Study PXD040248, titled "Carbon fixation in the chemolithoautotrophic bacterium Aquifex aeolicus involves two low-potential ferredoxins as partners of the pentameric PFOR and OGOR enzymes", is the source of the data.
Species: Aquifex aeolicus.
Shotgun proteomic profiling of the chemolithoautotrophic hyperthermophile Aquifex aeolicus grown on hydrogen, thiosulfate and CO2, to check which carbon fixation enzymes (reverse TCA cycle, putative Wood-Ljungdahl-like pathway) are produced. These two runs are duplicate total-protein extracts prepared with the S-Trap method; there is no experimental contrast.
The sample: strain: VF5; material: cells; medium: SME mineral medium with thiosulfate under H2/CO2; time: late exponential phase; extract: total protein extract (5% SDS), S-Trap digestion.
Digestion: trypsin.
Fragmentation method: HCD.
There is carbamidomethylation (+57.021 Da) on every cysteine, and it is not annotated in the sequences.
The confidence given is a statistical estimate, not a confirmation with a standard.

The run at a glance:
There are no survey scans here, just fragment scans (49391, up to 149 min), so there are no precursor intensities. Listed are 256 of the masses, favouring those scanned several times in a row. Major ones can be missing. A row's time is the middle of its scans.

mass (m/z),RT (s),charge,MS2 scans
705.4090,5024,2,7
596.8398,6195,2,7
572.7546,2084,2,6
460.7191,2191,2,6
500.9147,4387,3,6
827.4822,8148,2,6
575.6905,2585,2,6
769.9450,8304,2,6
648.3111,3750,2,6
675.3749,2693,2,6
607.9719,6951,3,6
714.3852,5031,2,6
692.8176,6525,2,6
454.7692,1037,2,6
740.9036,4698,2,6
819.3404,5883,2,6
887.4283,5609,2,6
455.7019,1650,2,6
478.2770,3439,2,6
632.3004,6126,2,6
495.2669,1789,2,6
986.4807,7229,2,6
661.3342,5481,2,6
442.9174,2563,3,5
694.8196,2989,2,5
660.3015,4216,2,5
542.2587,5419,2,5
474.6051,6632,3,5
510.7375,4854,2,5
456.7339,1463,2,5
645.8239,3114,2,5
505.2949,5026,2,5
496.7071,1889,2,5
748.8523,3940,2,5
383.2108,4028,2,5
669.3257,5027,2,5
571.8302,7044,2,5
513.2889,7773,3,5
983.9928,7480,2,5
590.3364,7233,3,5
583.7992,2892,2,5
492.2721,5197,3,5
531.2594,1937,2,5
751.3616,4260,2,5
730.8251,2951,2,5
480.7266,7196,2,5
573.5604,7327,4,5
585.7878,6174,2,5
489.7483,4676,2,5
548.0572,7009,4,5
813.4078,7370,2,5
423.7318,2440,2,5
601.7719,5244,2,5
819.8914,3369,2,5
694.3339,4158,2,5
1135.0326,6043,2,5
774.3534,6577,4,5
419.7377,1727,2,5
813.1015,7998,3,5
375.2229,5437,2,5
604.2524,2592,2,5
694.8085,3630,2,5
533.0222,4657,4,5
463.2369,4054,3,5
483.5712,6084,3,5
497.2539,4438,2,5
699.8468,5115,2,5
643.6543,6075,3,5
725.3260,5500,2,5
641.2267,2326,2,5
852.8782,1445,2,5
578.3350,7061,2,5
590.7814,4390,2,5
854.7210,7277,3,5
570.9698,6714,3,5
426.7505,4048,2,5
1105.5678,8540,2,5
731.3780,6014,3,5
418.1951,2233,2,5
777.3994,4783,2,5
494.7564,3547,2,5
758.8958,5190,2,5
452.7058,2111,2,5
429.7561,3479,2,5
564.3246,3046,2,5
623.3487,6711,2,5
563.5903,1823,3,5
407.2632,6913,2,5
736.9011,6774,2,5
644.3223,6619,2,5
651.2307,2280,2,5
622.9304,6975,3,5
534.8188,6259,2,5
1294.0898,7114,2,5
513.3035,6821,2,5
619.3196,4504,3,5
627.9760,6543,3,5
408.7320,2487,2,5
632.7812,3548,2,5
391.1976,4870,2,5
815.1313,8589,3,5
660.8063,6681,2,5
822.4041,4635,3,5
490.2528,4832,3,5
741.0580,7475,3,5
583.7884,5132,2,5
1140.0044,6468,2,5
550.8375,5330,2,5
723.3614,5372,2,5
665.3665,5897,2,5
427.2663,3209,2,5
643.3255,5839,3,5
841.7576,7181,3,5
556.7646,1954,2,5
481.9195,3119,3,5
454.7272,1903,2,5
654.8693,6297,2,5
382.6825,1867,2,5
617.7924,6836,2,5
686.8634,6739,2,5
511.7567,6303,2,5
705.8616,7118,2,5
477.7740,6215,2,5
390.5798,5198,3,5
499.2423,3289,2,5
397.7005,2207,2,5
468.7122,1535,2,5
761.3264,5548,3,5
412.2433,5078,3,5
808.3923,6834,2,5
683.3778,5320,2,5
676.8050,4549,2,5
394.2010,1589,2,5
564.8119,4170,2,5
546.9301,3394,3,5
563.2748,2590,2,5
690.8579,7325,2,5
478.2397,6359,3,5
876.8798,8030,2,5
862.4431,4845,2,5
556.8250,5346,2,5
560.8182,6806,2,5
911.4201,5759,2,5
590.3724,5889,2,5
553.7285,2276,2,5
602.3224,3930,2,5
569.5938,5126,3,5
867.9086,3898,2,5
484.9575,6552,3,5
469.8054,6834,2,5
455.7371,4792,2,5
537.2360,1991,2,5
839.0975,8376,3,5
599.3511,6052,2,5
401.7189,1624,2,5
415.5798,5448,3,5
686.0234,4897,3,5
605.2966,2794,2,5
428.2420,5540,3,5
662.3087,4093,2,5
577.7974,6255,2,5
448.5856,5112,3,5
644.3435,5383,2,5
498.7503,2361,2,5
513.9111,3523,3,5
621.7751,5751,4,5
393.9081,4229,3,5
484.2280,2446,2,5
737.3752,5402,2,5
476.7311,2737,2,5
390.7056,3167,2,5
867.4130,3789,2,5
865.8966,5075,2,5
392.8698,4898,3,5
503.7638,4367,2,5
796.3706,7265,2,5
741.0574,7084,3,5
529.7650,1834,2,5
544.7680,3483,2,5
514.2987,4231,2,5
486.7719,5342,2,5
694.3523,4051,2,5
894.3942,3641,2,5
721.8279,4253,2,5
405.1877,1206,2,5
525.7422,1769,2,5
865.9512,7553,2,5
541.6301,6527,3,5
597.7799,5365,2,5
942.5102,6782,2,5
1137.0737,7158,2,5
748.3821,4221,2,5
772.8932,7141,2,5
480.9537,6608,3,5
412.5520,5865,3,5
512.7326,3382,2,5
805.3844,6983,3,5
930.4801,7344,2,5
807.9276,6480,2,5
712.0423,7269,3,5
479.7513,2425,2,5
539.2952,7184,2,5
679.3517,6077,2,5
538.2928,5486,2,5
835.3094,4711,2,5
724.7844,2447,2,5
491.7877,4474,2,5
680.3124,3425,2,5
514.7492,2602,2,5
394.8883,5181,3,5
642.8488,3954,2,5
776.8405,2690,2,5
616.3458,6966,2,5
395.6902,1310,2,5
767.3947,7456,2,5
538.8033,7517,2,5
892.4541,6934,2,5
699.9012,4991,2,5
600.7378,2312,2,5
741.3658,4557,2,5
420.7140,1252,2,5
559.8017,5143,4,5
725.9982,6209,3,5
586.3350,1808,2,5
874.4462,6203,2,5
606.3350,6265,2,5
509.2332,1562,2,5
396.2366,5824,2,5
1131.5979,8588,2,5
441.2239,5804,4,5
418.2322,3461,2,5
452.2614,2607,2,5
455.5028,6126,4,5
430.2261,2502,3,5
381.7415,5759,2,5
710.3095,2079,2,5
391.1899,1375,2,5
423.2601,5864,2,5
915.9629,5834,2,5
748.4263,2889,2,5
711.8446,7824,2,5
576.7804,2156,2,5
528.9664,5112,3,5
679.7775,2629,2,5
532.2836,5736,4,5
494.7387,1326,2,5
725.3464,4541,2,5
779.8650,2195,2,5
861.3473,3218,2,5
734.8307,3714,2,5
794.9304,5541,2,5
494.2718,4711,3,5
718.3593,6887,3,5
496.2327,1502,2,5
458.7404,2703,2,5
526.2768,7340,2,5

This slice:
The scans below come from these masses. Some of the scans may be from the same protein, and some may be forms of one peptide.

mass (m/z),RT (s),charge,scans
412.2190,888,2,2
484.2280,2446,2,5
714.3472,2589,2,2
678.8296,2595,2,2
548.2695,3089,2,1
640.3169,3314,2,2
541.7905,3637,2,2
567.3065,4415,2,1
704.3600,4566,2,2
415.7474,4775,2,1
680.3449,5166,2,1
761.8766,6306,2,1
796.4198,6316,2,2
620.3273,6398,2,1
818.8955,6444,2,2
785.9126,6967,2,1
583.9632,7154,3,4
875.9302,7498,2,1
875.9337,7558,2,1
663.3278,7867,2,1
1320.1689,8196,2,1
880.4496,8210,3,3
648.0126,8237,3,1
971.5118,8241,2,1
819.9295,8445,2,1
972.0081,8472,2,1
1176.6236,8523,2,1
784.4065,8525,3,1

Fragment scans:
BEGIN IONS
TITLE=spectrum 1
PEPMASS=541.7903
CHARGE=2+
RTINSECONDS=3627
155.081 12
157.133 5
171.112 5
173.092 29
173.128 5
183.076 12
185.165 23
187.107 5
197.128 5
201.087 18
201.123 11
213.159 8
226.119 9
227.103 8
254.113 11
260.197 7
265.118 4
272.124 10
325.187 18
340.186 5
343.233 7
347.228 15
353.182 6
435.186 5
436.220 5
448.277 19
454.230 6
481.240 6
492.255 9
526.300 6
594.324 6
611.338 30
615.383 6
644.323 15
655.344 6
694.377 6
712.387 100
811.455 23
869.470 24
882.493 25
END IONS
Ions assigned:
  260.197 y2 +LK
  347.228 y3 +S
  448.277 y4 +T
  611.338 y5 +Y
  712.387 y6 +T
  811.455 y7 +V
  882.493 y8 +A
  201.087 b2 +EA
  272.124 b3 +A
  694.377 y6-H2O
  183.076 b2-H2O
  254.113 b3-H2O
  353.182 b4-H2O
  454.230 b5-H2O
  173.092 a2
  171.112 internal AV
  173.128 internal VT-CO
  201.123 internal VT
  265.118 internal TY
Peptide: EAAVTYTSLK
Certainty: 0.99
Competing matches: nothing close
Protein: Flagellin (flaA, O67803)

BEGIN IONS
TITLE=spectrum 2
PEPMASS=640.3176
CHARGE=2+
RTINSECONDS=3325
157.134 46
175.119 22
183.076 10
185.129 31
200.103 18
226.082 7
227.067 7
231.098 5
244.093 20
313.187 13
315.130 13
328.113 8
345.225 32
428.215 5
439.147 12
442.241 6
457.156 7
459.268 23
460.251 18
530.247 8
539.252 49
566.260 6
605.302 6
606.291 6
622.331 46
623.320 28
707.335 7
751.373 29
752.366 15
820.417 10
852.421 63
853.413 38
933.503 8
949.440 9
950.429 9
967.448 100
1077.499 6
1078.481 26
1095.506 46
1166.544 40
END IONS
Ions assigned:
  175.119 y1 +R
  345.225 y3 +GI
  459.268 y4 +N
  622.331 y5 +Y
  751.373 y6 +E
  852.421 y7 +T
  967.448 y8 +D
  1095.506 y9 +Q
  1166.544 y10 +A
  185.129 b2 +IA
  313.187 b3 +Q
  428.215 b4 +D
  442.241 y4-NH3
  605.302 y5-NH3
  949.440 y8-H2O
  950.429 y8-NH3
  1077.499 y9-H2O
  1078.481 y9-NH3
  539.252 y9-H2O++
  157.134 a2
  200.103 internal AQ
  231.098 internal TE
  244.093 internal QD
  315.130 internal AQD
Peptide: IAQDTEYNGIR
Certainty: 0.99
Competing matches: nothing close
Protein: Flagellin (flaA, O67803)

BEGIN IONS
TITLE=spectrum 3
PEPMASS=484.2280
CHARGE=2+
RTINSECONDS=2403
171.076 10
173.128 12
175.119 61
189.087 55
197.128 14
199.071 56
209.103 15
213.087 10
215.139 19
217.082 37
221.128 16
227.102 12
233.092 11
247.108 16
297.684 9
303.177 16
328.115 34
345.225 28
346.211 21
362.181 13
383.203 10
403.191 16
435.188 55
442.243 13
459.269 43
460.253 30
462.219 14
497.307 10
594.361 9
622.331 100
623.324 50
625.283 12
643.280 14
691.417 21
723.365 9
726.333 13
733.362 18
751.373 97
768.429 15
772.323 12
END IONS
Against scan 2, this peptide measures about 312.18 Da lighter. Shared peaks include scan 2's y1, y3, y4, y5 and y6.
Ions assigned:
  175.119 y1 +R
  345.225 y3 +GI
  459.269 y4 +N
  622.331 y5 +Y
  751.373 y6 +E
  217.082 b2 +DT
  442.243 y4-NH3
  733.362 y6-H2O
  199.071 b2-H2O
  328.115 b3-H2O
  189.087 a2
Peptide: DTEYNGIR
Certainty: 0.99
Competing matches: nothing close
Protein: Flagellin (flaA, O67803)

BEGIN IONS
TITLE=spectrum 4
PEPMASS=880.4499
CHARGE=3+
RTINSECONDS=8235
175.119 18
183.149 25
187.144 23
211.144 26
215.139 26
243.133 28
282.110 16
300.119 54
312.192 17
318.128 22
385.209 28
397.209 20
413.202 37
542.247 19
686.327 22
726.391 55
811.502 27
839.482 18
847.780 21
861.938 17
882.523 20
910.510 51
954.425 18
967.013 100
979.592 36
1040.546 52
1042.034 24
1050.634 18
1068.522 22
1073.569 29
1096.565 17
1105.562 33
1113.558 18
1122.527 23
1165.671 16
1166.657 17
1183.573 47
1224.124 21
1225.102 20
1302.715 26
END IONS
Ions assigned:
  811.502 y7
  979.592 y9 +PA
  1050.634 y10 +A
  1165.671 y11 +D
  1302.715 y12 +H
  861.938 y16++
  967.013 y18++ +PI
  1040.546 y19++ +F
  318.128 b3 +EST
  1096.565 y20-NH3++
  300.119 b3-H2O
  413.202 b4-H2O
  542.247 b5-H2O
  183.149 internal PI-CO
  187.144 internal TL-CO
  211.144 internal PI
  215.139 internal TL
  243.133 internal LE
  397.209 internal PIAD
Peptide: ESTLEFPIADAYHDAPAPLLNNLK
Certainty: 0.90
Competing matches: nothing close
Protein: Cytochrome c oxidase subunit I (coxA2, O67937)

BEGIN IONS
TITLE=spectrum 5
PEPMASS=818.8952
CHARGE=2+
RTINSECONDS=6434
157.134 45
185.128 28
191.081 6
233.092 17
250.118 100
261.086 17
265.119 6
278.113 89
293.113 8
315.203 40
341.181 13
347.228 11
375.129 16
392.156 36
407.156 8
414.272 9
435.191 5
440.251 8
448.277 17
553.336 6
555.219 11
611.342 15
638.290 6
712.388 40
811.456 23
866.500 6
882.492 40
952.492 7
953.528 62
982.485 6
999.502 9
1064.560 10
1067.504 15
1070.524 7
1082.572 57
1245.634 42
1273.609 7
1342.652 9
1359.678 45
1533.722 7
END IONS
Relative to scan 1, this peptide measures about 554.21 Da heavier. Recurring here: that scan's y3, y4, y5, y6, y7 and y8.
Ions assigned:
  347.228 y3 +SLK
  448.277 y4 +T
  611.342 y5 +Y
  712.388 y6 +T
  811.456 y7 +V
  882.492 y8 +A
  953.528 y9 +A
  1082.572 y10 +E
  1245.634 y11 +Y
  1359.678 y12 +N
  278.113 b2 +NY
  392.156 b3 +N
  555.219 b4 +Y
  1064.560 y10-H2O
  1342.652 y12-NH3
  261.086 b2-NH3
  375.129 b3-NH3
  250.118 a2
  265.119 internal TY
  293.113 internal YE
  407.156 internal NYE
Peptide: NYNYEAAVTYTSLK
Certainty: 0.99
Competing matches: nothing close
Protein: Flagellin (flaA, O67803)

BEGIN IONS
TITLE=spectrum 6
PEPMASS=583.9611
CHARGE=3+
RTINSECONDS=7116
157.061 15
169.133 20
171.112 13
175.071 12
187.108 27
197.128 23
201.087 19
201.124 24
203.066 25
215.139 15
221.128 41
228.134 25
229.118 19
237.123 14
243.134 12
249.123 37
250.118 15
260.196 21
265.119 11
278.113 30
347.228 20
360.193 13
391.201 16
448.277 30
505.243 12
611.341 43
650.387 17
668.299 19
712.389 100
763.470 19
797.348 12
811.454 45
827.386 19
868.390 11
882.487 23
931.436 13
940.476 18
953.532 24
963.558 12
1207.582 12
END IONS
Against scan 5, the neutral mass is about 113.09 Da heavier. Shared peaks include that scan's y3, y4, y5, y6, y7, y8 and y9. Shifted by that mass: that scan's b2 to 391.201 (b3 here), b3 to 505.243 (b4 here), b4 to 668.299 (b5 here).
Ions assigned:
  260.196 y2 +LK
  347.228 y3 +S
  448.277 y4 +T
  611.341 y5 +Y
  712.389 y6 +T
  811.454 y7 +V
  882.487 y8 +A
  953.532 y9 +A
  228.134 b2 +IN
  391.201 b3 +Y
  505.243 b4 +N
  668.299 b5 +Y
  797.348 b6 +E
  868.390 b7 +A
  171.112 internal AV
  201.087 internal EA
  201.124 internal VT
  237.123 internal TY-CO
  250.118 internal NY-CO
  265.119 internal TY
  278.113 internal NY
Peptide: INYNYEAAVTYTSLK
Certainty: 0.99
Competing matches: nothing close
Protein: Flagellin (flaA, O67803)

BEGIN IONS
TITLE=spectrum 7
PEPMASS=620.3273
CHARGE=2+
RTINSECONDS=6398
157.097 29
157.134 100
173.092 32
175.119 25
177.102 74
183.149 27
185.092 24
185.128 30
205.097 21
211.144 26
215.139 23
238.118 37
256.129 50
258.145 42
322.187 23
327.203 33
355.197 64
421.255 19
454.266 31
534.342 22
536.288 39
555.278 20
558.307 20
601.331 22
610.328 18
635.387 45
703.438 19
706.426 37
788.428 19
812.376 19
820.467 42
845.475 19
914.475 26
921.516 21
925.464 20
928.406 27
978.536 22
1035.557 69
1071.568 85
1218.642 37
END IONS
Ions assigned:
  175.119 y1 +R
  322.187 y2 +F
  421.255 y3 +V
  534.342 y4 +L
  635.387 y5 +T
  706.426 y6 +A
  820.467 y7 +N
  921.516 y8 +T
  978.536 y9 +G
  1035.557 y10 +G
  205.097 b2 +GF
  177.102 a2
Peptide: GFGGTNATLVFR
Certainty: 0.99
Competing matches: nothing close
Protein: 3-oxoacyl-[acyl-carrier-protein] synthase 2 (fabF, O67612)

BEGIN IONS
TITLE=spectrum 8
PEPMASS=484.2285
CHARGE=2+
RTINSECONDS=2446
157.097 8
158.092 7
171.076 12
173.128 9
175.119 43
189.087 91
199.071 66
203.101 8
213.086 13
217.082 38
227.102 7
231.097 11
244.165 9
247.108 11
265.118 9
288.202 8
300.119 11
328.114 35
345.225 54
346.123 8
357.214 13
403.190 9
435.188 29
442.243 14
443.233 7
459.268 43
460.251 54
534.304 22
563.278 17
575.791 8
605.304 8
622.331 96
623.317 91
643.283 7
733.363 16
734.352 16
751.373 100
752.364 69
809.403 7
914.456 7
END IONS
The same precursor as scan 3. The peaks in common include that scan's b2, y1, y3, y4, y5 and y6.
Ions assigned:
  175.119 y1 +R
  288.202 y2 +I
  345.225 y3 +G
  459.268 y4 +N
  622.331 y5 +Y
  751.373 y6 +E
  217.082 b2 +DT
  346.123 b3 +E
  158.092 y1-NH3
  442.243 y4-NH3
  605.304 y5-NH3
  733.363 y6-H2O
  734.352 y6-NH3
  199.071 b2-H2O
  328.114 b3-H2O
  189.087 a2
  203.101 internal TE-CO
  213.086 internal TE-H2O
  231.097 internal TE
Peptide: DTEYNGIR
Certainty: 0.99
Competing matches: nothing close
Protein: Flagellin (flaA, O67803)

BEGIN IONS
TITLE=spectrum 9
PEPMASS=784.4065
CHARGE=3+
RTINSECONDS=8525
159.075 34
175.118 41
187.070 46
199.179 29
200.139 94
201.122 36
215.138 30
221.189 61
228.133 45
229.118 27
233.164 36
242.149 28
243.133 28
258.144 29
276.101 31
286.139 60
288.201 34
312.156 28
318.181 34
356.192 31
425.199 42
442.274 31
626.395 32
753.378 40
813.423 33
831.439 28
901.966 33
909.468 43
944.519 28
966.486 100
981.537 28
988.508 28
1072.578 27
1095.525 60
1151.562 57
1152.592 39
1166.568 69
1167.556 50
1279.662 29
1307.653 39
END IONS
Ions assigned:
  425.199 y3 +YDK
  753.378 y6 +SQI
  909.468 y8 +GV
  966.486 y9 +G
  1095.525 y10 +E
  1166.568 y11 +A
  1279.662 y12 +I
  228.133 b2 +NI
  356.192 b3 +Q
  831.439 b8
  944.519 b9 +L
  1072.578 b10 +Q
  813.423 b8-H2O
  200.139 a2
  159.075 internal SA
  187.070 internal EG
  201.122 internal IS
  242.149 internal IQ
  258.144 internal GIS
  318.181 internal FGI
Peptide: NIQFGISALQIAEGGVSQIYDK
Certainty: 0.90
Competing matches: nothing close
Protein: Flagellin (flaA, O67803)

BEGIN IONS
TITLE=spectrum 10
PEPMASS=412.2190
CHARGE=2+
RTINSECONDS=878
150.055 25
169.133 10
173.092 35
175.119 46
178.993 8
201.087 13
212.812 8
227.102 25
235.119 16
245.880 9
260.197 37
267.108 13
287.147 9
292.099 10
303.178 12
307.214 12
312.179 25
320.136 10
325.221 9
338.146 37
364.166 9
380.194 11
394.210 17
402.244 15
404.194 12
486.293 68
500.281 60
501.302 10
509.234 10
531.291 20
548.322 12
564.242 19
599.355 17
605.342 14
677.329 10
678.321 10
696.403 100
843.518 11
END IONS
Ions assigned:
  260.197 y2 +LK
  486.293 y4 +PE
  312.179 y5++ +H
  201.087 b2 +AE
  338.146 b3 +H
  564.242 b5 +PE
  677.329 b6 +L
  605.342 y5-H2O
  303.178 y5-H2O++
  320.136 b3-H2O
  173.092 a2
Peptide: AEHPELK
Certainty: 0.95
Competing matches: nothing close
Protein: Cytochrome c oxidase subunit I (coxA2, O67937)

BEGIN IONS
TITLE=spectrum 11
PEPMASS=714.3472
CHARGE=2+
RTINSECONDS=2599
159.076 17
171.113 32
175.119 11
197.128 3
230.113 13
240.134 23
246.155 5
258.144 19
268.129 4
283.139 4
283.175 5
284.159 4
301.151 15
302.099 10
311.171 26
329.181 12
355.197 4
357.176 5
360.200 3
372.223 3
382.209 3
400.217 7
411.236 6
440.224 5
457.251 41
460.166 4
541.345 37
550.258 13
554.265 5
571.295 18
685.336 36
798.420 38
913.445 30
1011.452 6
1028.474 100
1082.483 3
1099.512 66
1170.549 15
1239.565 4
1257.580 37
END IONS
Ions assigned:
  175.119 y1 +R
  246.155 y2 +A
  360.200 y3 +N
  457.251 y4 +P
  1028.474 y9
  1099.512 y10 +A
  550.258 y10++
  1170.549 y11 +A
  1257.580 y12 +S
  171.113 b2 +AV
  258.144 b3 +S
  329.181 b4 +A
  400.217 b5 +A
  440.224 y4-NH3
  554.265 y5-H2O
  1011.452 y9-NH3
  1082.483 y10-NH3
  1239.565 y12-H2O
  240.134 b3-H2O
  311.171 b4-H2O
  382.209 b5-H2O
  372.223 a5
  159.076 internal SA
  230.113 internal SAA
  283.139 internal PNA
Peptide: AVSAANDINDPNAR
Certainty: 0.95
Competing matches: nothing close
Protein: Flagellin (flaA, O67803)

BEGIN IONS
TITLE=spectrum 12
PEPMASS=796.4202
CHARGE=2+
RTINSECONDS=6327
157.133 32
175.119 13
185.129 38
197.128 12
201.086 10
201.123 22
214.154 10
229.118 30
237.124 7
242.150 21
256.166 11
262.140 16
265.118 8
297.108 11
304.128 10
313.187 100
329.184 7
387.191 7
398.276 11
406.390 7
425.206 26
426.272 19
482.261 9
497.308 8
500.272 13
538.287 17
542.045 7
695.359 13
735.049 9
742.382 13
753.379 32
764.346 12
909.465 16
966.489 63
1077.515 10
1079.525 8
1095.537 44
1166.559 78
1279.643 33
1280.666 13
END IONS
Compared with scan 9, the neutral mass is about 759.37 Da lighter. Shared peaks include that scan's y3, y6, y8, y9, y10, y11 and y12.
Ions assigned:
  262.140 y2 +DK
  425.206 y3 +Y
  538.287 y4 +I
  753.379 y6 +SQ
  909.465 y8 +GV
  966.489 y9 +G
  1095.537 y10 +E
  1166.559 y11 +A
  1279.643 y12 +I
  185.129 b2 +AL
  313.187 b3 +Q
  426.272 b4 +I
  497.308 b5 +A
  1077.515 y10-H2O
  695.359 y13-H2O++
  157.133 a2
  398.276 a4
  201.086 internal AE
  214.154 internal LQ-CO
  242.150 internal LQ
  329.184 internal SQI
Peptide: ALQIAEGGVSQIYDK
Certainty: 0.99
Competing matches: nothing close
Protein: Flagellin (flaA, O67803)

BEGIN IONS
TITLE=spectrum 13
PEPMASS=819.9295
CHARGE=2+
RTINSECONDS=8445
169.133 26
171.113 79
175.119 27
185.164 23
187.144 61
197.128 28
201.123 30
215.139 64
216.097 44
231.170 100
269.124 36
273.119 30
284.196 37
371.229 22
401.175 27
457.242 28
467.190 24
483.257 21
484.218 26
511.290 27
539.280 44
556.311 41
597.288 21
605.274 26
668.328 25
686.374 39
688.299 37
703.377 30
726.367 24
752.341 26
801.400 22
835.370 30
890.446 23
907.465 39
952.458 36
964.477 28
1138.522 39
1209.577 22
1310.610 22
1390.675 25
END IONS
Ions assigned:
  231.170 y2 +LV
  171.113 b2 +VA
  284.196 b3 +L
  371.229 b4 +S
  556.311 b6 +NA
  703.377 b7 +F
  907.465 b9 +GF
  964.477 b10 +G
  539.280 b6-NH3
  890.446 b9-NH3
  1390.675 b15-H2O
  216.097 internal GGT
  273.119 internal SNA
Peptide: VALSNAFGFGGTNATLV
Certainty: 0.99
Competing matches: nothing close
Protein: 3-oxoacyl-[acyl-carrier-protein] synthase 2 (fabF, O67612)

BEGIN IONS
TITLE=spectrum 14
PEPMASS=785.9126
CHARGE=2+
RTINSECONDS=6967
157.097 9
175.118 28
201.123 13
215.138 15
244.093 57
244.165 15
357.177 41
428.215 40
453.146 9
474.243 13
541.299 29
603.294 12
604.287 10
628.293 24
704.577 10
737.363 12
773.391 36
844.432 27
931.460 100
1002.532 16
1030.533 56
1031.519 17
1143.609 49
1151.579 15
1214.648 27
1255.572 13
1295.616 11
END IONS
Ions assigned:
  175.118 y1 +R
  474.243 y4 +QGN
  773.391 y7 +GLE
  844.432 y8 +A
  931.460 y9 +S
  1030.533 y10 +V
  1143.609 y11 +L
  1214.648 y12 +A
  244.093 b2 +DQ
  357.177 b3 +L
  428.215 b4 +A
  541.299 b5 +L
Peptide: DQLALVSAGLEQGNR
Certainty: 0.99
Competing matches: nothing close
Protein: Flagellin (flaA, O67803)

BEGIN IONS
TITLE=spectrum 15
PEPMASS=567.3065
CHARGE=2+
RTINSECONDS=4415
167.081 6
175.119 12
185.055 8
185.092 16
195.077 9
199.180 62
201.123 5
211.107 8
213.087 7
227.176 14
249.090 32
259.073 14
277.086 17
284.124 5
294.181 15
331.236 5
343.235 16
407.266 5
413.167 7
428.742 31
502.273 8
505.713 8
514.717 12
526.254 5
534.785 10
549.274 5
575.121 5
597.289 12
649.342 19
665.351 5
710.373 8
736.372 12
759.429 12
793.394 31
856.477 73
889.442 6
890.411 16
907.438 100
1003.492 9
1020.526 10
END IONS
Ions assigned:
  175.119 y1 +R
  502.273 y4 +NNV
  649.342 y5 +F
  736.372 y6 +S
  793.394 y7 +G
  907.438 y8 +N
  1020.526 y9 +L
  227.176 b2 +LL
  890.411 y8-NH3
  1003.492 y9-NH3
  199.180 a2
Peptide: LLNGSFNNVR
Certainty: 0.99
Competing matches: nothing close
Protein: Flagellin (flaA, O67803)

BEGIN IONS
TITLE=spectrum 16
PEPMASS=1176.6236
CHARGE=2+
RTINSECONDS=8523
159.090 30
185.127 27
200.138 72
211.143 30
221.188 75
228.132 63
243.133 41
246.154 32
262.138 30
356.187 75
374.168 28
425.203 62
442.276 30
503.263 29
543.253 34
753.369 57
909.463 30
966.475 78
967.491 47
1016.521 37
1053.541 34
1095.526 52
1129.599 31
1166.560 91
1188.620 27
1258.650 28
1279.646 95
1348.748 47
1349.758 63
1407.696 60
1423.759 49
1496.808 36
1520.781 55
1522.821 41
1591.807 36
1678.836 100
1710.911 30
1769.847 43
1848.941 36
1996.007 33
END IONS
Ions assigned:
  262.138 y2 +DK
  425.203 y3 +Y
  753.369 y6 +SQI
  909.463 y8 +GV
  966.475 y9 +G
  1095.526 y10 +E
  1166.560 y11 +A
  1279.646 y12 +I
  1407.696 y13 +Q
  1520.781 y14 +L
  1591.807 y15 +A
  1678.836 y16 +S
  1848.941 y18 +GI
  1996.007 y19 +F
  228.132 b2 +NI
  356.187 b3 +Q
  503.263 b4 +F
  1053.541 y20-H2O++
  543.253 b5-NH3
  200.138 a2
  185.127 internal AL
Peptide: NIQFGISALQIAEGGVSQIYDK via the M+1 peak
Certainty: 0.90
Competing matches: nothing close
Protein: Flagellin (flaA, O67803)

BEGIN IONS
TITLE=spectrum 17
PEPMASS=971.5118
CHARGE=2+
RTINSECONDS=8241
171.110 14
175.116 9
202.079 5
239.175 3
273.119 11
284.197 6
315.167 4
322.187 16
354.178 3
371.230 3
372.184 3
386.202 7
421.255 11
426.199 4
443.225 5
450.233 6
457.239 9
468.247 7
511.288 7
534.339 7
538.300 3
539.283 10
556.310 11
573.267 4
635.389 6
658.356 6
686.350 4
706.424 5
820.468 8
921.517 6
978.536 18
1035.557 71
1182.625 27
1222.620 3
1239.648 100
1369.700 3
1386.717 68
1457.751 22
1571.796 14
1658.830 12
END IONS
Relative to scan 13, this peptide measures about 303.16 Da heavier. The peaks in common include that scan's b3, b4 and b6. Moved by the same mass: scan 13's y2 to 534.339 (y4 here).
Ions assigned:
  322.187 y2 +FR
  421.255 y3 +V
  534.339 y4 +L
  635.389 y5 +T
  706.424 y6 +A
  820.468 y7 +N
  921.517 y8 +T
  978.536 y9 +G
  1035.557 y10 +G
  1182.625 y11 +F
  1239.648 y12 +G
  1386.717 y13 +F
  1457.751 y14 +A
  1571.796 y15 +N
  1658.830 y16 +S
  284.197 b3 +VAL
  371.230 b4 +S
  556.310 b6 +NA
  1222.620 y12-NH3
  1369.700 y13-NH3
  468.247 b5-NH3
  538.300 b6-H2O
  539.283 b6-NH3
  686.350 b7-NH3
  273.119 internal SNA
  315.167 internal LSN
  386.202 internal ALSN
Peptide: VALSNAFGFGGTNATLVFR
Certainty: 0.99
Competing matches: nothing close
Protein: 3-oxoacyl-[acyl-carrier-protein] synthase 2 (fabF, O67612)

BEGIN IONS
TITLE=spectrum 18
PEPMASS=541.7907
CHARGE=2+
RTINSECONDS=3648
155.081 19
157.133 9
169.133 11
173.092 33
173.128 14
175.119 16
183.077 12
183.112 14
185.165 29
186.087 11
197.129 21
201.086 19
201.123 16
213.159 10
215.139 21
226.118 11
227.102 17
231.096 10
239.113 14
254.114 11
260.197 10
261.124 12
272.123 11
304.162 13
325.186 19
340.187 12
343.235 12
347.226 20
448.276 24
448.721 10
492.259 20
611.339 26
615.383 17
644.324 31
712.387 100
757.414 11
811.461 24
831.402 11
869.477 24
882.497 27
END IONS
The same precursor as scan 1 and at about the same time. Shared peaks include that scan's b3, y2, y3, y4, y5, y6, y7 and y8.
Ions assigned:
  260.197 y2 +LK
  347.226 y3 +S
  448.276 y4 +T
  611.339 y5 +Y
  712.387 y6 +T
  811.461 y7 +V
  882.497 y8 +A
  201.086 b2 +EA
  272.123 b3 +A
  183.077 b2-H2O
  254.114 b3-H2O
  173.092 a2
  173.128 internal VT-CO
  183.112 internal VT-H2O
  201.123 internal VT
Peptide: EAAVTYTSLK
Certainty: 0.99
Competing matches: nothing close
Protein: Flagellin (flaA, O67803)

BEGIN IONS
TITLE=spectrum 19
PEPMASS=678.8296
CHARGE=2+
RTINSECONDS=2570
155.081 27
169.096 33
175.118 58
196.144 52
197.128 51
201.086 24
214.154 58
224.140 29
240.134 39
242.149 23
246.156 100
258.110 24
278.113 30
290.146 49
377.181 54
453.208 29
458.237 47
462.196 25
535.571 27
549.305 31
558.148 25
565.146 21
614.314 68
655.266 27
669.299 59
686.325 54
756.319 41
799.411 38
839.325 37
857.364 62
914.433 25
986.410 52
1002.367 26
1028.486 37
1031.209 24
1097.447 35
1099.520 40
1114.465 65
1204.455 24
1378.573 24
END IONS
Against scan 11, this peptide measures about 71.04 Da lighter. Shared peaks include that scan's y1, y2, y9 and y10.
Ions assigned:
  175.118 y1 +R
  246.156 y2 +A
  686.325 y6
  799.411 y7 +I
  914.433 y8 +D
  1028.486 y9 +N
  1099.520 y10 +A
  669.299 y6-NH3
  169.096 b2-H2O
  240.134 b3-H2O
Peptide: VSAANDINDPNAR
Certainty: 0.99
Competing matches: nothing close
Protein: Flagellin (flaA, O67803)

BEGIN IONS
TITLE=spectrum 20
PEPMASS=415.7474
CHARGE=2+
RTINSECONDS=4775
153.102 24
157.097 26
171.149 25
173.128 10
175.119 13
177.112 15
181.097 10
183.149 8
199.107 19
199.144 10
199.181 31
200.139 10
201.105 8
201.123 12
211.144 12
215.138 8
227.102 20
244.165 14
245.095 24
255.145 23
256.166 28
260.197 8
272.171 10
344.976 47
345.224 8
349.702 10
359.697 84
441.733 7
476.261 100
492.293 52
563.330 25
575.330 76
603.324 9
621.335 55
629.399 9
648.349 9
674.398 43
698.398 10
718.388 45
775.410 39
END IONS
Ions assigned:
  175.119 y1 +R
  272.171 y2 +P
  476.261 y4 +GF
  575.330 y5 +V
  674.398 y6 +V
  157.097 b2 +GV
  256.166 b3 +V
  255.145 y2-NH3
Peptide: GVVVGFPR
Certainty: 0.99
Competing matches: nothing close
Protein: Cytochrome c oxidase subunit I (coxA2, O67937)

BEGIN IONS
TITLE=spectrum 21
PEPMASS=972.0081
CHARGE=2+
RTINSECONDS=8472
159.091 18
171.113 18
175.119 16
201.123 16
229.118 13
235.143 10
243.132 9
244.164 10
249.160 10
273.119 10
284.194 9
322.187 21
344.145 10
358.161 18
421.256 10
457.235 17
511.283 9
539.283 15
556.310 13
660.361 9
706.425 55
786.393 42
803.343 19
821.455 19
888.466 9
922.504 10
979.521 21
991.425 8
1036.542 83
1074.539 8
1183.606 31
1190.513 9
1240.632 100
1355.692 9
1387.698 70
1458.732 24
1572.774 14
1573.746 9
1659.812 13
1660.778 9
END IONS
Relative to scan 17, this peptide measures about 0.99 Da heavier. Shared peaks include scan 17's b3, b6, y2, y3 and y6. Shifted by that mass: that scan's y7 to 821.455, y8 to 922.504, y9 to 979.521, y10 to 1036.542, y11 to 1183.606.
Ions assigned:
  175.119 y1 +R
  322.187 y2 +F
  421.256 y3 +V
  706.425 y6 +ATL
  821.455 y7 +N[Deamidated]
  922.504 y8 +T
  979.521 y9 +G
  1036.542 y10 +G
  1183.606 y11 +F
  1240.632 y12 +G
  1387.698 y13 +F
  1458.732 y14 +A
  1572.774 y15 +N
  1659.812 y16 +S
  171.113 b2 +VA
  284.194 b3 +L
  556.310 b6 +SNA
  539.283 b6-NH3
  201.123 internal LS
  273.119 internal SNA
Peptide: VALSNAFGFGGTN[Deamidated]ATLVFR
Certainty: 0.99
Competing matches: nothing close
Protein: 3-oxoacyl-[acyl-carrier-protein] synthase 2 (fabF, O67612)

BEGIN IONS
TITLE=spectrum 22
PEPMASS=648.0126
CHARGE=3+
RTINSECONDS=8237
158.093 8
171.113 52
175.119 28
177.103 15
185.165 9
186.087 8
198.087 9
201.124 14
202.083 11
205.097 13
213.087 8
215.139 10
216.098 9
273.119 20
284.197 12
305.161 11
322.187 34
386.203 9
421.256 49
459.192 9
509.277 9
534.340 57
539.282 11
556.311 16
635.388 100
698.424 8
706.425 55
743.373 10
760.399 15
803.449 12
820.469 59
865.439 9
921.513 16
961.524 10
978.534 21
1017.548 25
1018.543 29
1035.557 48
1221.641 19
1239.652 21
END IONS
The same neutral mass as scan 17, at another charge and at about the same time. Recurring here: that scan's y4, y5, y6, y7, y8, y9, y10 and y12.
Ions assigned:
  175.119 y1 +R
  322.187 y2 +F
  421.256 y3 +V
  534.340 y4 +L
  635.388 y5 +T
  706.425 y6 +A
  820.469 y7 +N
  921.513 y8 +T
  978.534 y9 +G
  1035.557 y10 +G
  1239.652 y12 +GF
  171.113 b2 +VA
  284.197 b3 +L
  556.311 b6 +SNA
  760.399 b8 +FG
  158.093 y1-NH3
  305.161 y2-NH3
  803.449 y7-NH3
  1017.548 y10-H2O
  509.277 y10-H2O++
  1221.641 y12-H2O
  539.282 b6-NH3
  743.373 b8-NH3
  177.103 internal FG-CO
  186.087 internal NA
  198.087 internal TN-H2O
  201.124 internal LS
  202.083 internal SN
  205.097 internal FG
  215.139 internal TL
  216.098 internal TN
  273.119 internal SNA
  386.203 internal ALSN
  1018.543 y10-H2O 13C
Peptide: VALSNAFGFGGTNATLVFR
Certainty: 0.99
Competing matches: nothing close
Protein: 3-oxoacyl-[acyl-carrier-protein] synthase 2 (fabF, O67612)

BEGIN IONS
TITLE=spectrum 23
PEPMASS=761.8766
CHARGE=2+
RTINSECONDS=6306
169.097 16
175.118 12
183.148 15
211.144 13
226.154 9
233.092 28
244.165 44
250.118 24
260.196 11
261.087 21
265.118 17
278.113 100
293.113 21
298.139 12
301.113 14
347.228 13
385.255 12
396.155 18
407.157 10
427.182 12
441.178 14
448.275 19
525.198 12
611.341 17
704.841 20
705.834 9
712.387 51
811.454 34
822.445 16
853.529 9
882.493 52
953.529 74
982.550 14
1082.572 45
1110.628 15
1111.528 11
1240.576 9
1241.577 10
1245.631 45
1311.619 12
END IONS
Compared with scan 5, this peptide measures about 114.04 Da lighter. Shared peaks include that scan's y4, y5, y6, y7, y8, y9, y10 and y11. Moved by the same mass: that scan's b3 to 278.113 (b2 here), b4 to 441.178 (b3 here).
Ions assigned:
  260.196 y2 +LK
  347.228 y3 +S
  448.275 y4 +T
  611.341 y5 +Y
  712.387 y6 +T
  811.454 y7 +V
  882.493 y8 +A
  953.529 y9 +A
  1082.572 y10 +E
  1245.631 y11 +Y
  278.113 b2 +YN
  441.178 b3 +Y
  261.087 b2-NH3
  250.118 a2
  265.118 internal TY
  293.113 internal YE
  407.157 internal NYE
Peptide: YNYEAAVTYTSLK
Certainty: 0.99
Competing matches: nothing close
Protein: Flagellin (flaA, O67803)

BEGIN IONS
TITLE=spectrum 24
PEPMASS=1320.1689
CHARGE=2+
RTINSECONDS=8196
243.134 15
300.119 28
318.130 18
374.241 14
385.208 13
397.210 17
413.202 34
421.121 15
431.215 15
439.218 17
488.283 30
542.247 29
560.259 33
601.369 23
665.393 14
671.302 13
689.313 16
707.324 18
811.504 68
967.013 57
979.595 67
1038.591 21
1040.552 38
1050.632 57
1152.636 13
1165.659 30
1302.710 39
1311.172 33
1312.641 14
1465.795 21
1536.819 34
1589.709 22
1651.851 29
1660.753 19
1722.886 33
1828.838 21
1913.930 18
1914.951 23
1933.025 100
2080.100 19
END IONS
Same neutral mass as scan 4, in a different charge state. The peaks in common include scan 4's b3, y7, y9, y10, y11, y12, y18++ and y19++.
Ions assigned:
  374.241 y3 +NLK
  488.283 y4 +N
  601.369 y5 +L
  811.504 y7 +PL
  979.595 y9 +PA
  1050.632 y10 +A
  1165.659 y11 +D
  1302.710 y12 +H
  1465.795 y13 +Y
  1536.819 y14 +A
  1651.851 y15 +D
  1722.886 y16 +A
  1933.025 y18 +PI
  967.013 y18++
  2080.100 y19 +F
  1040.552 y19++
  318.130 b3 +EST
  431.215 b4 +L
  560.259 b5 +E
  707.324 b6 +F
  1589.709 b14
  1660.753 b15 +A
  1828.838 b17 +PA
  300.119 b3-H2O
  413.202 b4-H2O
  542.247 b5-H2O
  689.313 b6-H2O
  1311.172 p-H2O++
  243.134 internal LE
  397.210 internal PIAD
Peptide: ESTLEFPIADAYHDAPAPLLNNLK
Certainty: 0.99
Competing matches: nothing close
Protein: Cytochrome c oxidase subunit I (coxA2, O67937)

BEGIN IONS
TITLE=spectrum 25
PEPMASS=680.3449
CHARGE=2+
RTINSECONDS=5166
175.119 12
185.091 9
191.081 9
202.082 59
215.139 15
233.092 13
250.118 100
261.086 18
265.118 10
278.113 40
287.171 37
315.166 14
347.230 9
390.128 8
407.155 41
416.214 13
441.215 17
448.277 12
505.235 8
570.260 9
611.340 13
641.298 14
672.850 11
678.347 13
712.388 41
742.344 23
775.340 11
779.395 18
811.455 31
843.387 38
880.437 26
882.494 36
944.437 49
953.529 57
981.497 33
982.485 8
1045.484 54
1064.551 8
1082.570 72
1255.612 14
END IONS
Relative to scan 23, the neutral mass is about 163.06 Da lighter. Recurring here: scan 23's y3, y4, y5, y6, y7, y8, y9 and y10. Moved by the same mass: scan 23's b3 to 278.113 (b2 here).
Ions assigned:
  347.230 y3 +SLK
  448.277 y4 +T
  611.340 y5 +Y
  712.388 y6 +T
  811.455 y7 +V
  882.494 y8 +A
  953.529 y9 +A
  1082.570 y10 +E
  278.113 b2 +NY
  407.155 b3 +E
  261.086 b2-NH3
  390.128 b3-NH3
  250.118 a2
  265.118 internal TY
Peptide: NYEAAVTYTSLK
Certainty: 0.99
Competing matches: nothing close
Protein: Flagellin (flaA, O67803)

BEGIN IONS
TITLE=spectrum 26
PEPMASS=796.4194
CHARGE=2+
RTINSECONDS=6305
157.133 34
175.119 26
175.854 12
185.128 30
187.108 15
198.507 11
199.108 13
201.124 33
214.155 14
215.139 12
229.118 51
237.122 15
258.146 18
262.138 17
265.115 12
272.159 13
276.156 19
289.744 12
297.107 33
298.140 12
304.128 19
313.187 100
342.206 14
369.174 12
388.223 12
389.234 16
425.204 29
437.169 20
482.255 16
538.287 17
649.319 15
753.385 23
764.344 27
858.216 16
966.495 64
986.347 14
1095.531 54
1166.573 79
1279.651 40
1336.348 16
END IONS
Same precursor as scan 12 and at about the same time. The peaks in common include that scan's y2, y3, y4, y6, y9, y10, y11 and y12.
Ions assigned:
  262.138 y2 +DK
  425.204 y3 +Y
  538.287 y4 +I
  753.385 y6 +SQ
  966.495 y9 +GGV
  1095.531 y10 +E
  1166.573 y11 +A
  1279.651 y12 +I
  185.128 b2 +AL
  313.187 b3 +Q
  649.319 y5-NH3
  157.133 a2
  187.108 internal VS
Peptide: ALQIAEGGVSQIYDK
Certainty: 0.99
Competing matches: nothing close
Protein: Flagellin (flaA, O67803)

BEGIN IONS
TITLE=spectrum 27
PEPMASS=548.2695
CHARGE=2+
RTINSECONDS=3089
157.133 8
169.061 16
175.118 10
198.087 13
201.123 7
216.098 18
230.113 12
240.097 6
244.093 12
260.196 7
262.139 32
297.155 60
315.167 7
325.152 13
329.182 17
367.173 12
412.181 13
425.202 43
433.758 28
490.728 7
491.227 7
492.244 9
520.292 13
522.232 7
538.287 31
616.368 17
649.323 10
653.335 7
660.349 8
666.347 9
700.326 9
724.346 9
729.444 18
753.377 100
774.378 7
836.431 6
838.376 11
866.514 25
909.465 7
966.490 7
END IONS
Compared with scan 26, this peptide measures about 496.30 Da lighter. The peaks in common include that scan's y2, y3, y4, y6 and y9.
Ions assigned:
  262.139 y2 +DK
  425.202 y3 +Y
  538.287 y4 +I
  666.347 y5 +Q
  753.377 y6 +S
  909.465 y8 +GV
  966.490 y9 +G
  244.093 b3 +EGG
  649.323 y5-NH3
  169.061 b2-H2O
  325.152 b4-H2O
  412.181 b5-H2O
  216.098 a3
  297.155 internal VSQ-H2O
  315.167 internal VSQ
  329.182 internal SQI
  492.244 internal SQIY
Peptide: EGGVSQIYDK
Certainty: 0.99
Competing matches: nothing close
Protein: Flagellin (flaA, O67803)

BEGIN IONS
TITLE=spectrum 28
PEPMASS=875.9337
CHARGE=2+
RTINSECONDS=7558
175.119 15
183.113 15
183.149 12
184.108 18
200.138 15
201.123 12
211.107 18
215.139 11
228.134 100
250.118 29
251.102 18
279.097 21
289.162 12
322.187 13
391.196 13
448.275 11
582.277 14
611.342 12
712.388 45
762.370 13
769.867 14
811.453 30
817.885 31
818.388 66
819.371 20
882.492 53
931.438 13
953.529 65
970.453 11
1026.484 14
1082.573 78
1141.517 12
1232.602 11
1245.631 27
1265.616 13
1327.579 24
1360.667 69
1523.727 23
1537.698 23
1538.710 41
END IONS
Against scan 6, the neutral mass is about 0.99 Da heavier. Recurring here: that scan's b2, b3, y4, y5, y6, y7, y8 and y9.
Ions assigned:
  448.275 y4
  611.342 y5 +Y
  712.388 y6 +T
  811.453 y7 +V
  882.492 y8 +A
  953.529 y9 +A
  1082.573 y10 +E
  1245.631 y11 +Y
  1360.667 y12 +N[Deamidated]
  1523.727 y13 +Y
  762.370 y13++
  228.134 b2 +IN
  391.196 b3 +Y
  211.107 b2-NH3
  200.138 a2
  183.113 internal VT-H2O
  201.123 internal VT
  251.102 internal YN[Deamidated]-CO
  279.097 internal YN[Deamidated]
Peptide: INYN[Deamidated]YEAAVTYTSLK
Certainty: 0.99
Competing matches: nothing close
Protein: Flagellin (flaA, O67803)

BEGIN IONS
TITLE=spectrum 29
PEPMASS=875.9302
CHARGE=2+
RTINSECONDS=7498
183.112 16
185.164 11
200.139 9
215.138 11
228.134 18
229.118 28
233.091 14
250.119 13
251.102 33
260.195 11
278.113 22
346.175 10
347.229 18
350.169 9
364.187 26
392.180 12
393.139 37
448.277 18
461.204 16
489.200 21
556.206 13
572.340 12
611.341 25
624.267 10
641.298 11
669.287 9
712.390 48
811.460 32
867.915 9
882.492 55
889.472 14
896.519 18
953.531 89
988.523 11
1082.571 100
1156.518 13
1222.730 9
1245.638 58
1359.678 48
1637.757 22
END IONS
The same precursor as scan 28. A modification may sit on another residue here, which would move the fragments between the two sites. Shared peaks include scan 28's y4, y5, y6, y7, y8, y9, y10 and y11.
Ions assigned:
  260.195 y2 +LK
  347.229 y3 +S
  448.277 y4 +T
  611.341 y5 +Y
  712.390 y6 +T
  811.460 y7 +V
  882.492 y8 +A
  953.531 y9 +A
  1082.571 y10 +E
  1245.638 y11 +Y
  1359.678 y12 +N
  1637.757 y14 +N[Deamidated]Y
  229.118 b2 +IN[Deamidated]
  392.180 b3 +Y
  669.287 b5 +NY
  489.200 b4-NH3
  364.187 a3
  250.119 internal YN-CO
  278.113 internal YN
  393.139 internal N[Deamidated]YN
  556.206 internal N[Deamidated]YNY
Peptide: IN[Deamidated]YNYEAAVTYTSLK
Certainty: 0.95
Competing matches: nothing close
Protein: Flagellin (flaA, O67803)

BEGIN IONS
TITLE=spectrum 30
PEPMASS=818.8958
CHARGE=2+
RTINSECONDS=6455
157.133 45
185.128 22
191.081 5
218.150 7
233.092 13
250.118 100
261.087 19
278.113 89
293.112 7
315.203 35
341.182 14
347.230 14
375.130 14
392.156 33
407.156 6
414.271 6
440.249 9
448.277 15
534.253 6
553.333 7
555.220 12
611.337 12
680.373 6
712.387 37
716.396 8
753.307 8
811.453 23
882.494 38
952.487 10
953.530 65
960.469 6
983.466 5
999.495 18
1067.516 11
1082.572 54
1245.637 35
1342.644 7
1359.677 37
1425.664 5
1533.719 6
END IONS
The same precursor as scan 5 and at about the same time. Recurring here: that scan's y5, y6, y7, y8, y9, y10, y11 and y12.
Ions assigned:
  347.230 y3 +SLK
  448.277 y4 +T
  611.337 y5 +Y
  712.387 y6 +T
  811.453 y7 +V
  882.494 y8 +A
  953.530 y9 +A
  1082.572 y10 +E
  1245.637 y11 +Y
  1359.677 y12 +N
  278.113 b2 +NY
  392.156 b3 +N
  555.220 b4 +Y
  1342.644 y12-NH3
  261.087 b2-NH3
  375.130 b3-NH3
  250.118 a2
  293.112 internal YE
  407.156 internal NYE
Peptide: NYNYEAAVTYTSLK
Certainty: 0.99
Competing matches: nothing close
Protein: Flagellin (flaA, O67803)

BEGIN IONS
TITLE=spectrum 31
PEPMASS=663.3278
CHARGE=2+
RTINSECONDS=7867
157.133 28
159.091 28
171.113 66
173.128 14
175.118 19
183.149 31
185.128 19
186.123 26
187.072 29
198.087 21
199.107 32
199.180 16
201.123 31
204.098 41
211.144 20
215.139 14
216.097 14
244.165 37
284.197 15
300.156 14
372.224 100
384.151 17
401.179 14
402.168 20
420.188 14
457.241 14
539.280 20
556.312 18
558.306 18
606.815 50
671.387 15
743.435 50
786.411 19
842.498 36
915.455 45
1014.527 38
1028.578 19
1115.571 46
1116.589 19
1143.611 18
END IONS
Against scan 13, the neutral mass is about 313.20 Da lighter. Shared peaks include that scan's b2, b3 and b6.
Ions assigned:
  204.098 y2 +NA
  171.113 b2 +VA
  284.197 b3 +L
  556.312 b6 +SNA
  187.072 y2-NH3
  401.179 y5-H2O
  402.168 y5-NH3
  539.280 b6-NH3
  198.087 internal GGT-H2O
  216.097 internal GGT
  420.188 internal SNAF
Peptide: VALSNAFGFGGTNA
Certainty: 0.85
Competing matches: nothing close
Protein: 3-oxoacyl-[acyl-carrier-protein] synthase 2 (fabF, O67612)

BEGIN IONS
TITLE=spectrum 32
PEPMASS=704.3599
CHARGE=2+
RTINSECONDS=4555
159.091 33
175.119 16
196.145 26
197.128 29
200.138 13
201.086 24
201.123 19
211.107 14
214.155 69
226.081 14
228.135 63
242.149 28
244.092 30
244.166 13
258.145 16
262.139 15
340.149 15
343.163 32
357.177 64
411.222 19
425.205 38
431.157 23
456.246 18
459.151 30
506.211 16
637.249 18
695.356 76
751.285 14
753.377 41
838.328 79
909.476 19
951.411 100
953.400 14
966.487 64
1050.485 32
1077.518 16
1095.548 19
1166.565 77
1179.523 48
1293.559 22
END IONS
Against scan 26, the neutral mass is about 184.12 Da lighter. Shared peaks include that scan's y2, y3, y6, y9 and y11.
Ions assigned:
  262.139 y2 +DK
  425.205 y3 +Y
  753.377 y6 +SQI
  909.476 y8 +GV
  966.487 y9 +G
  1166.565 y11 +AE
  242.149 b2 +QI
  1077.518 y10-H2O
  214.155 a2
  695.356 p-H2O++
  226.081 internal EGG-H2O
  244.092 internal EGG
  343.163 internal EGGV
Peptide: QIAEGGVSQIYDK
Certainty: 0.99
Competing matches: nothing close
Protein: Flagellin (flaA, O67803)

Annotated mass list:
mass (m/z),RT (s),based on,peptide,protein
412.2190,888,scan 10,AEHPELK,coxA2
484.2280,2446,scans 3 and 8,DTEYNGIR,flaA
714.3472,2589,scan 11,AVSAANDINDPNAR,flaA
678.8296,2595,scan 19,VSAANDINDPNAR,flaA
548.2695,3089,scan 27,EGGVSQIYDK,flaA
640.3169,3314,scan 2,IAQDTEYNGIR,flaA
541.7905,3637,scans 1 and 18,EAAVTYTSLK,flaA
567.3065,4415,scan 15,LLNGSFNNVR,flaA
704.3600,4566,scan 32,QIAEGGVSQIYDK,flaA
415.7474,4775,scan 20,GVVVGFPR,coxA2
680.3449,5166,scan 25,NYEAAVTYTSLK,flaA
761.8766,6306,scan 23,YNYEAAVTYTSLK,flaA
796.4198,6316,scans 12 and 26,ALQIAEGGVSQIYDK,flaA
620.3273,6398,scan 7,GFGGTNATLVFR,fabF
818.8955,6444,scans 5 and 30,NYNYEAAVTYTSLK,flaA
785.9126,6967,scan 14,DQLALVSAGLEQGNR,flaA
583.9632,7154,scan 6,INYNYEAAVTYTSLK,flaA
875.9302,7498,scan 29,IN[Deamidated]YNYEAAVTYTSLK,flaA
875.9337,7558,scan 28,INYN[Deamidated]YEAAVTYTSLK,flaA
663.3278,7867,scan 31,VALSNAFGFGGTNA,fabF
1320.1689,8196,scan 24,ESTLEFPIADAYHDAPAPLLNNLK,coxA2
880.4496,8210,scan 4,ESTLEFPIADAYHDAPAPLLNNLK,coxA2
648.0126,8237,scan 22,VALSNAFGFGGTNATLVFR,fabF
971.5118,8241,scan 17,VALSNAFGFGGTNATLVFR,fabF
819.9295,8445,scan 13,VALSNAFGFGGTNATLV,fabF
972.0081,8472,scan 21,VALSNAFGFGGTN[Deamidated]ATLVFR,fabF
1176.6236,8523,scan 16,NIQFGISALQIAEGGVSQIYDK via the M+1 peak,flaA
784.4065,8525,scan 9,NIQFGISALQIAEGGVSQIYDK,flaA

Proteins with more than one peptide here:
- Scans 1, 2, 3, 5, 6, 8, 9, 11, 12, 14, 15, 16, 18, 19, 23, 25, 26, 27, 28, 29, 30 and 32: 15 peptides of Flagellin (flaA, O67803). These scans cover residues 5-19, 52-88, 96-109 and 126-146 of its 518 residues.
- Scans 4, 10, 20 and 24: 3 peptides of Cytochrome c oxidase subunit I (coxA2, O67937). These scans cover residues 317-323, 440-447 and 503-526 of its 592 residues.
- Scans 7, 13, 17, 21, 22 and 31: 4 peptides of 3-oxoacyl-[acyl-carrier-protein] synthase 2 (fabF, O67612). These scans cover residues 393-411 of its 415 residues.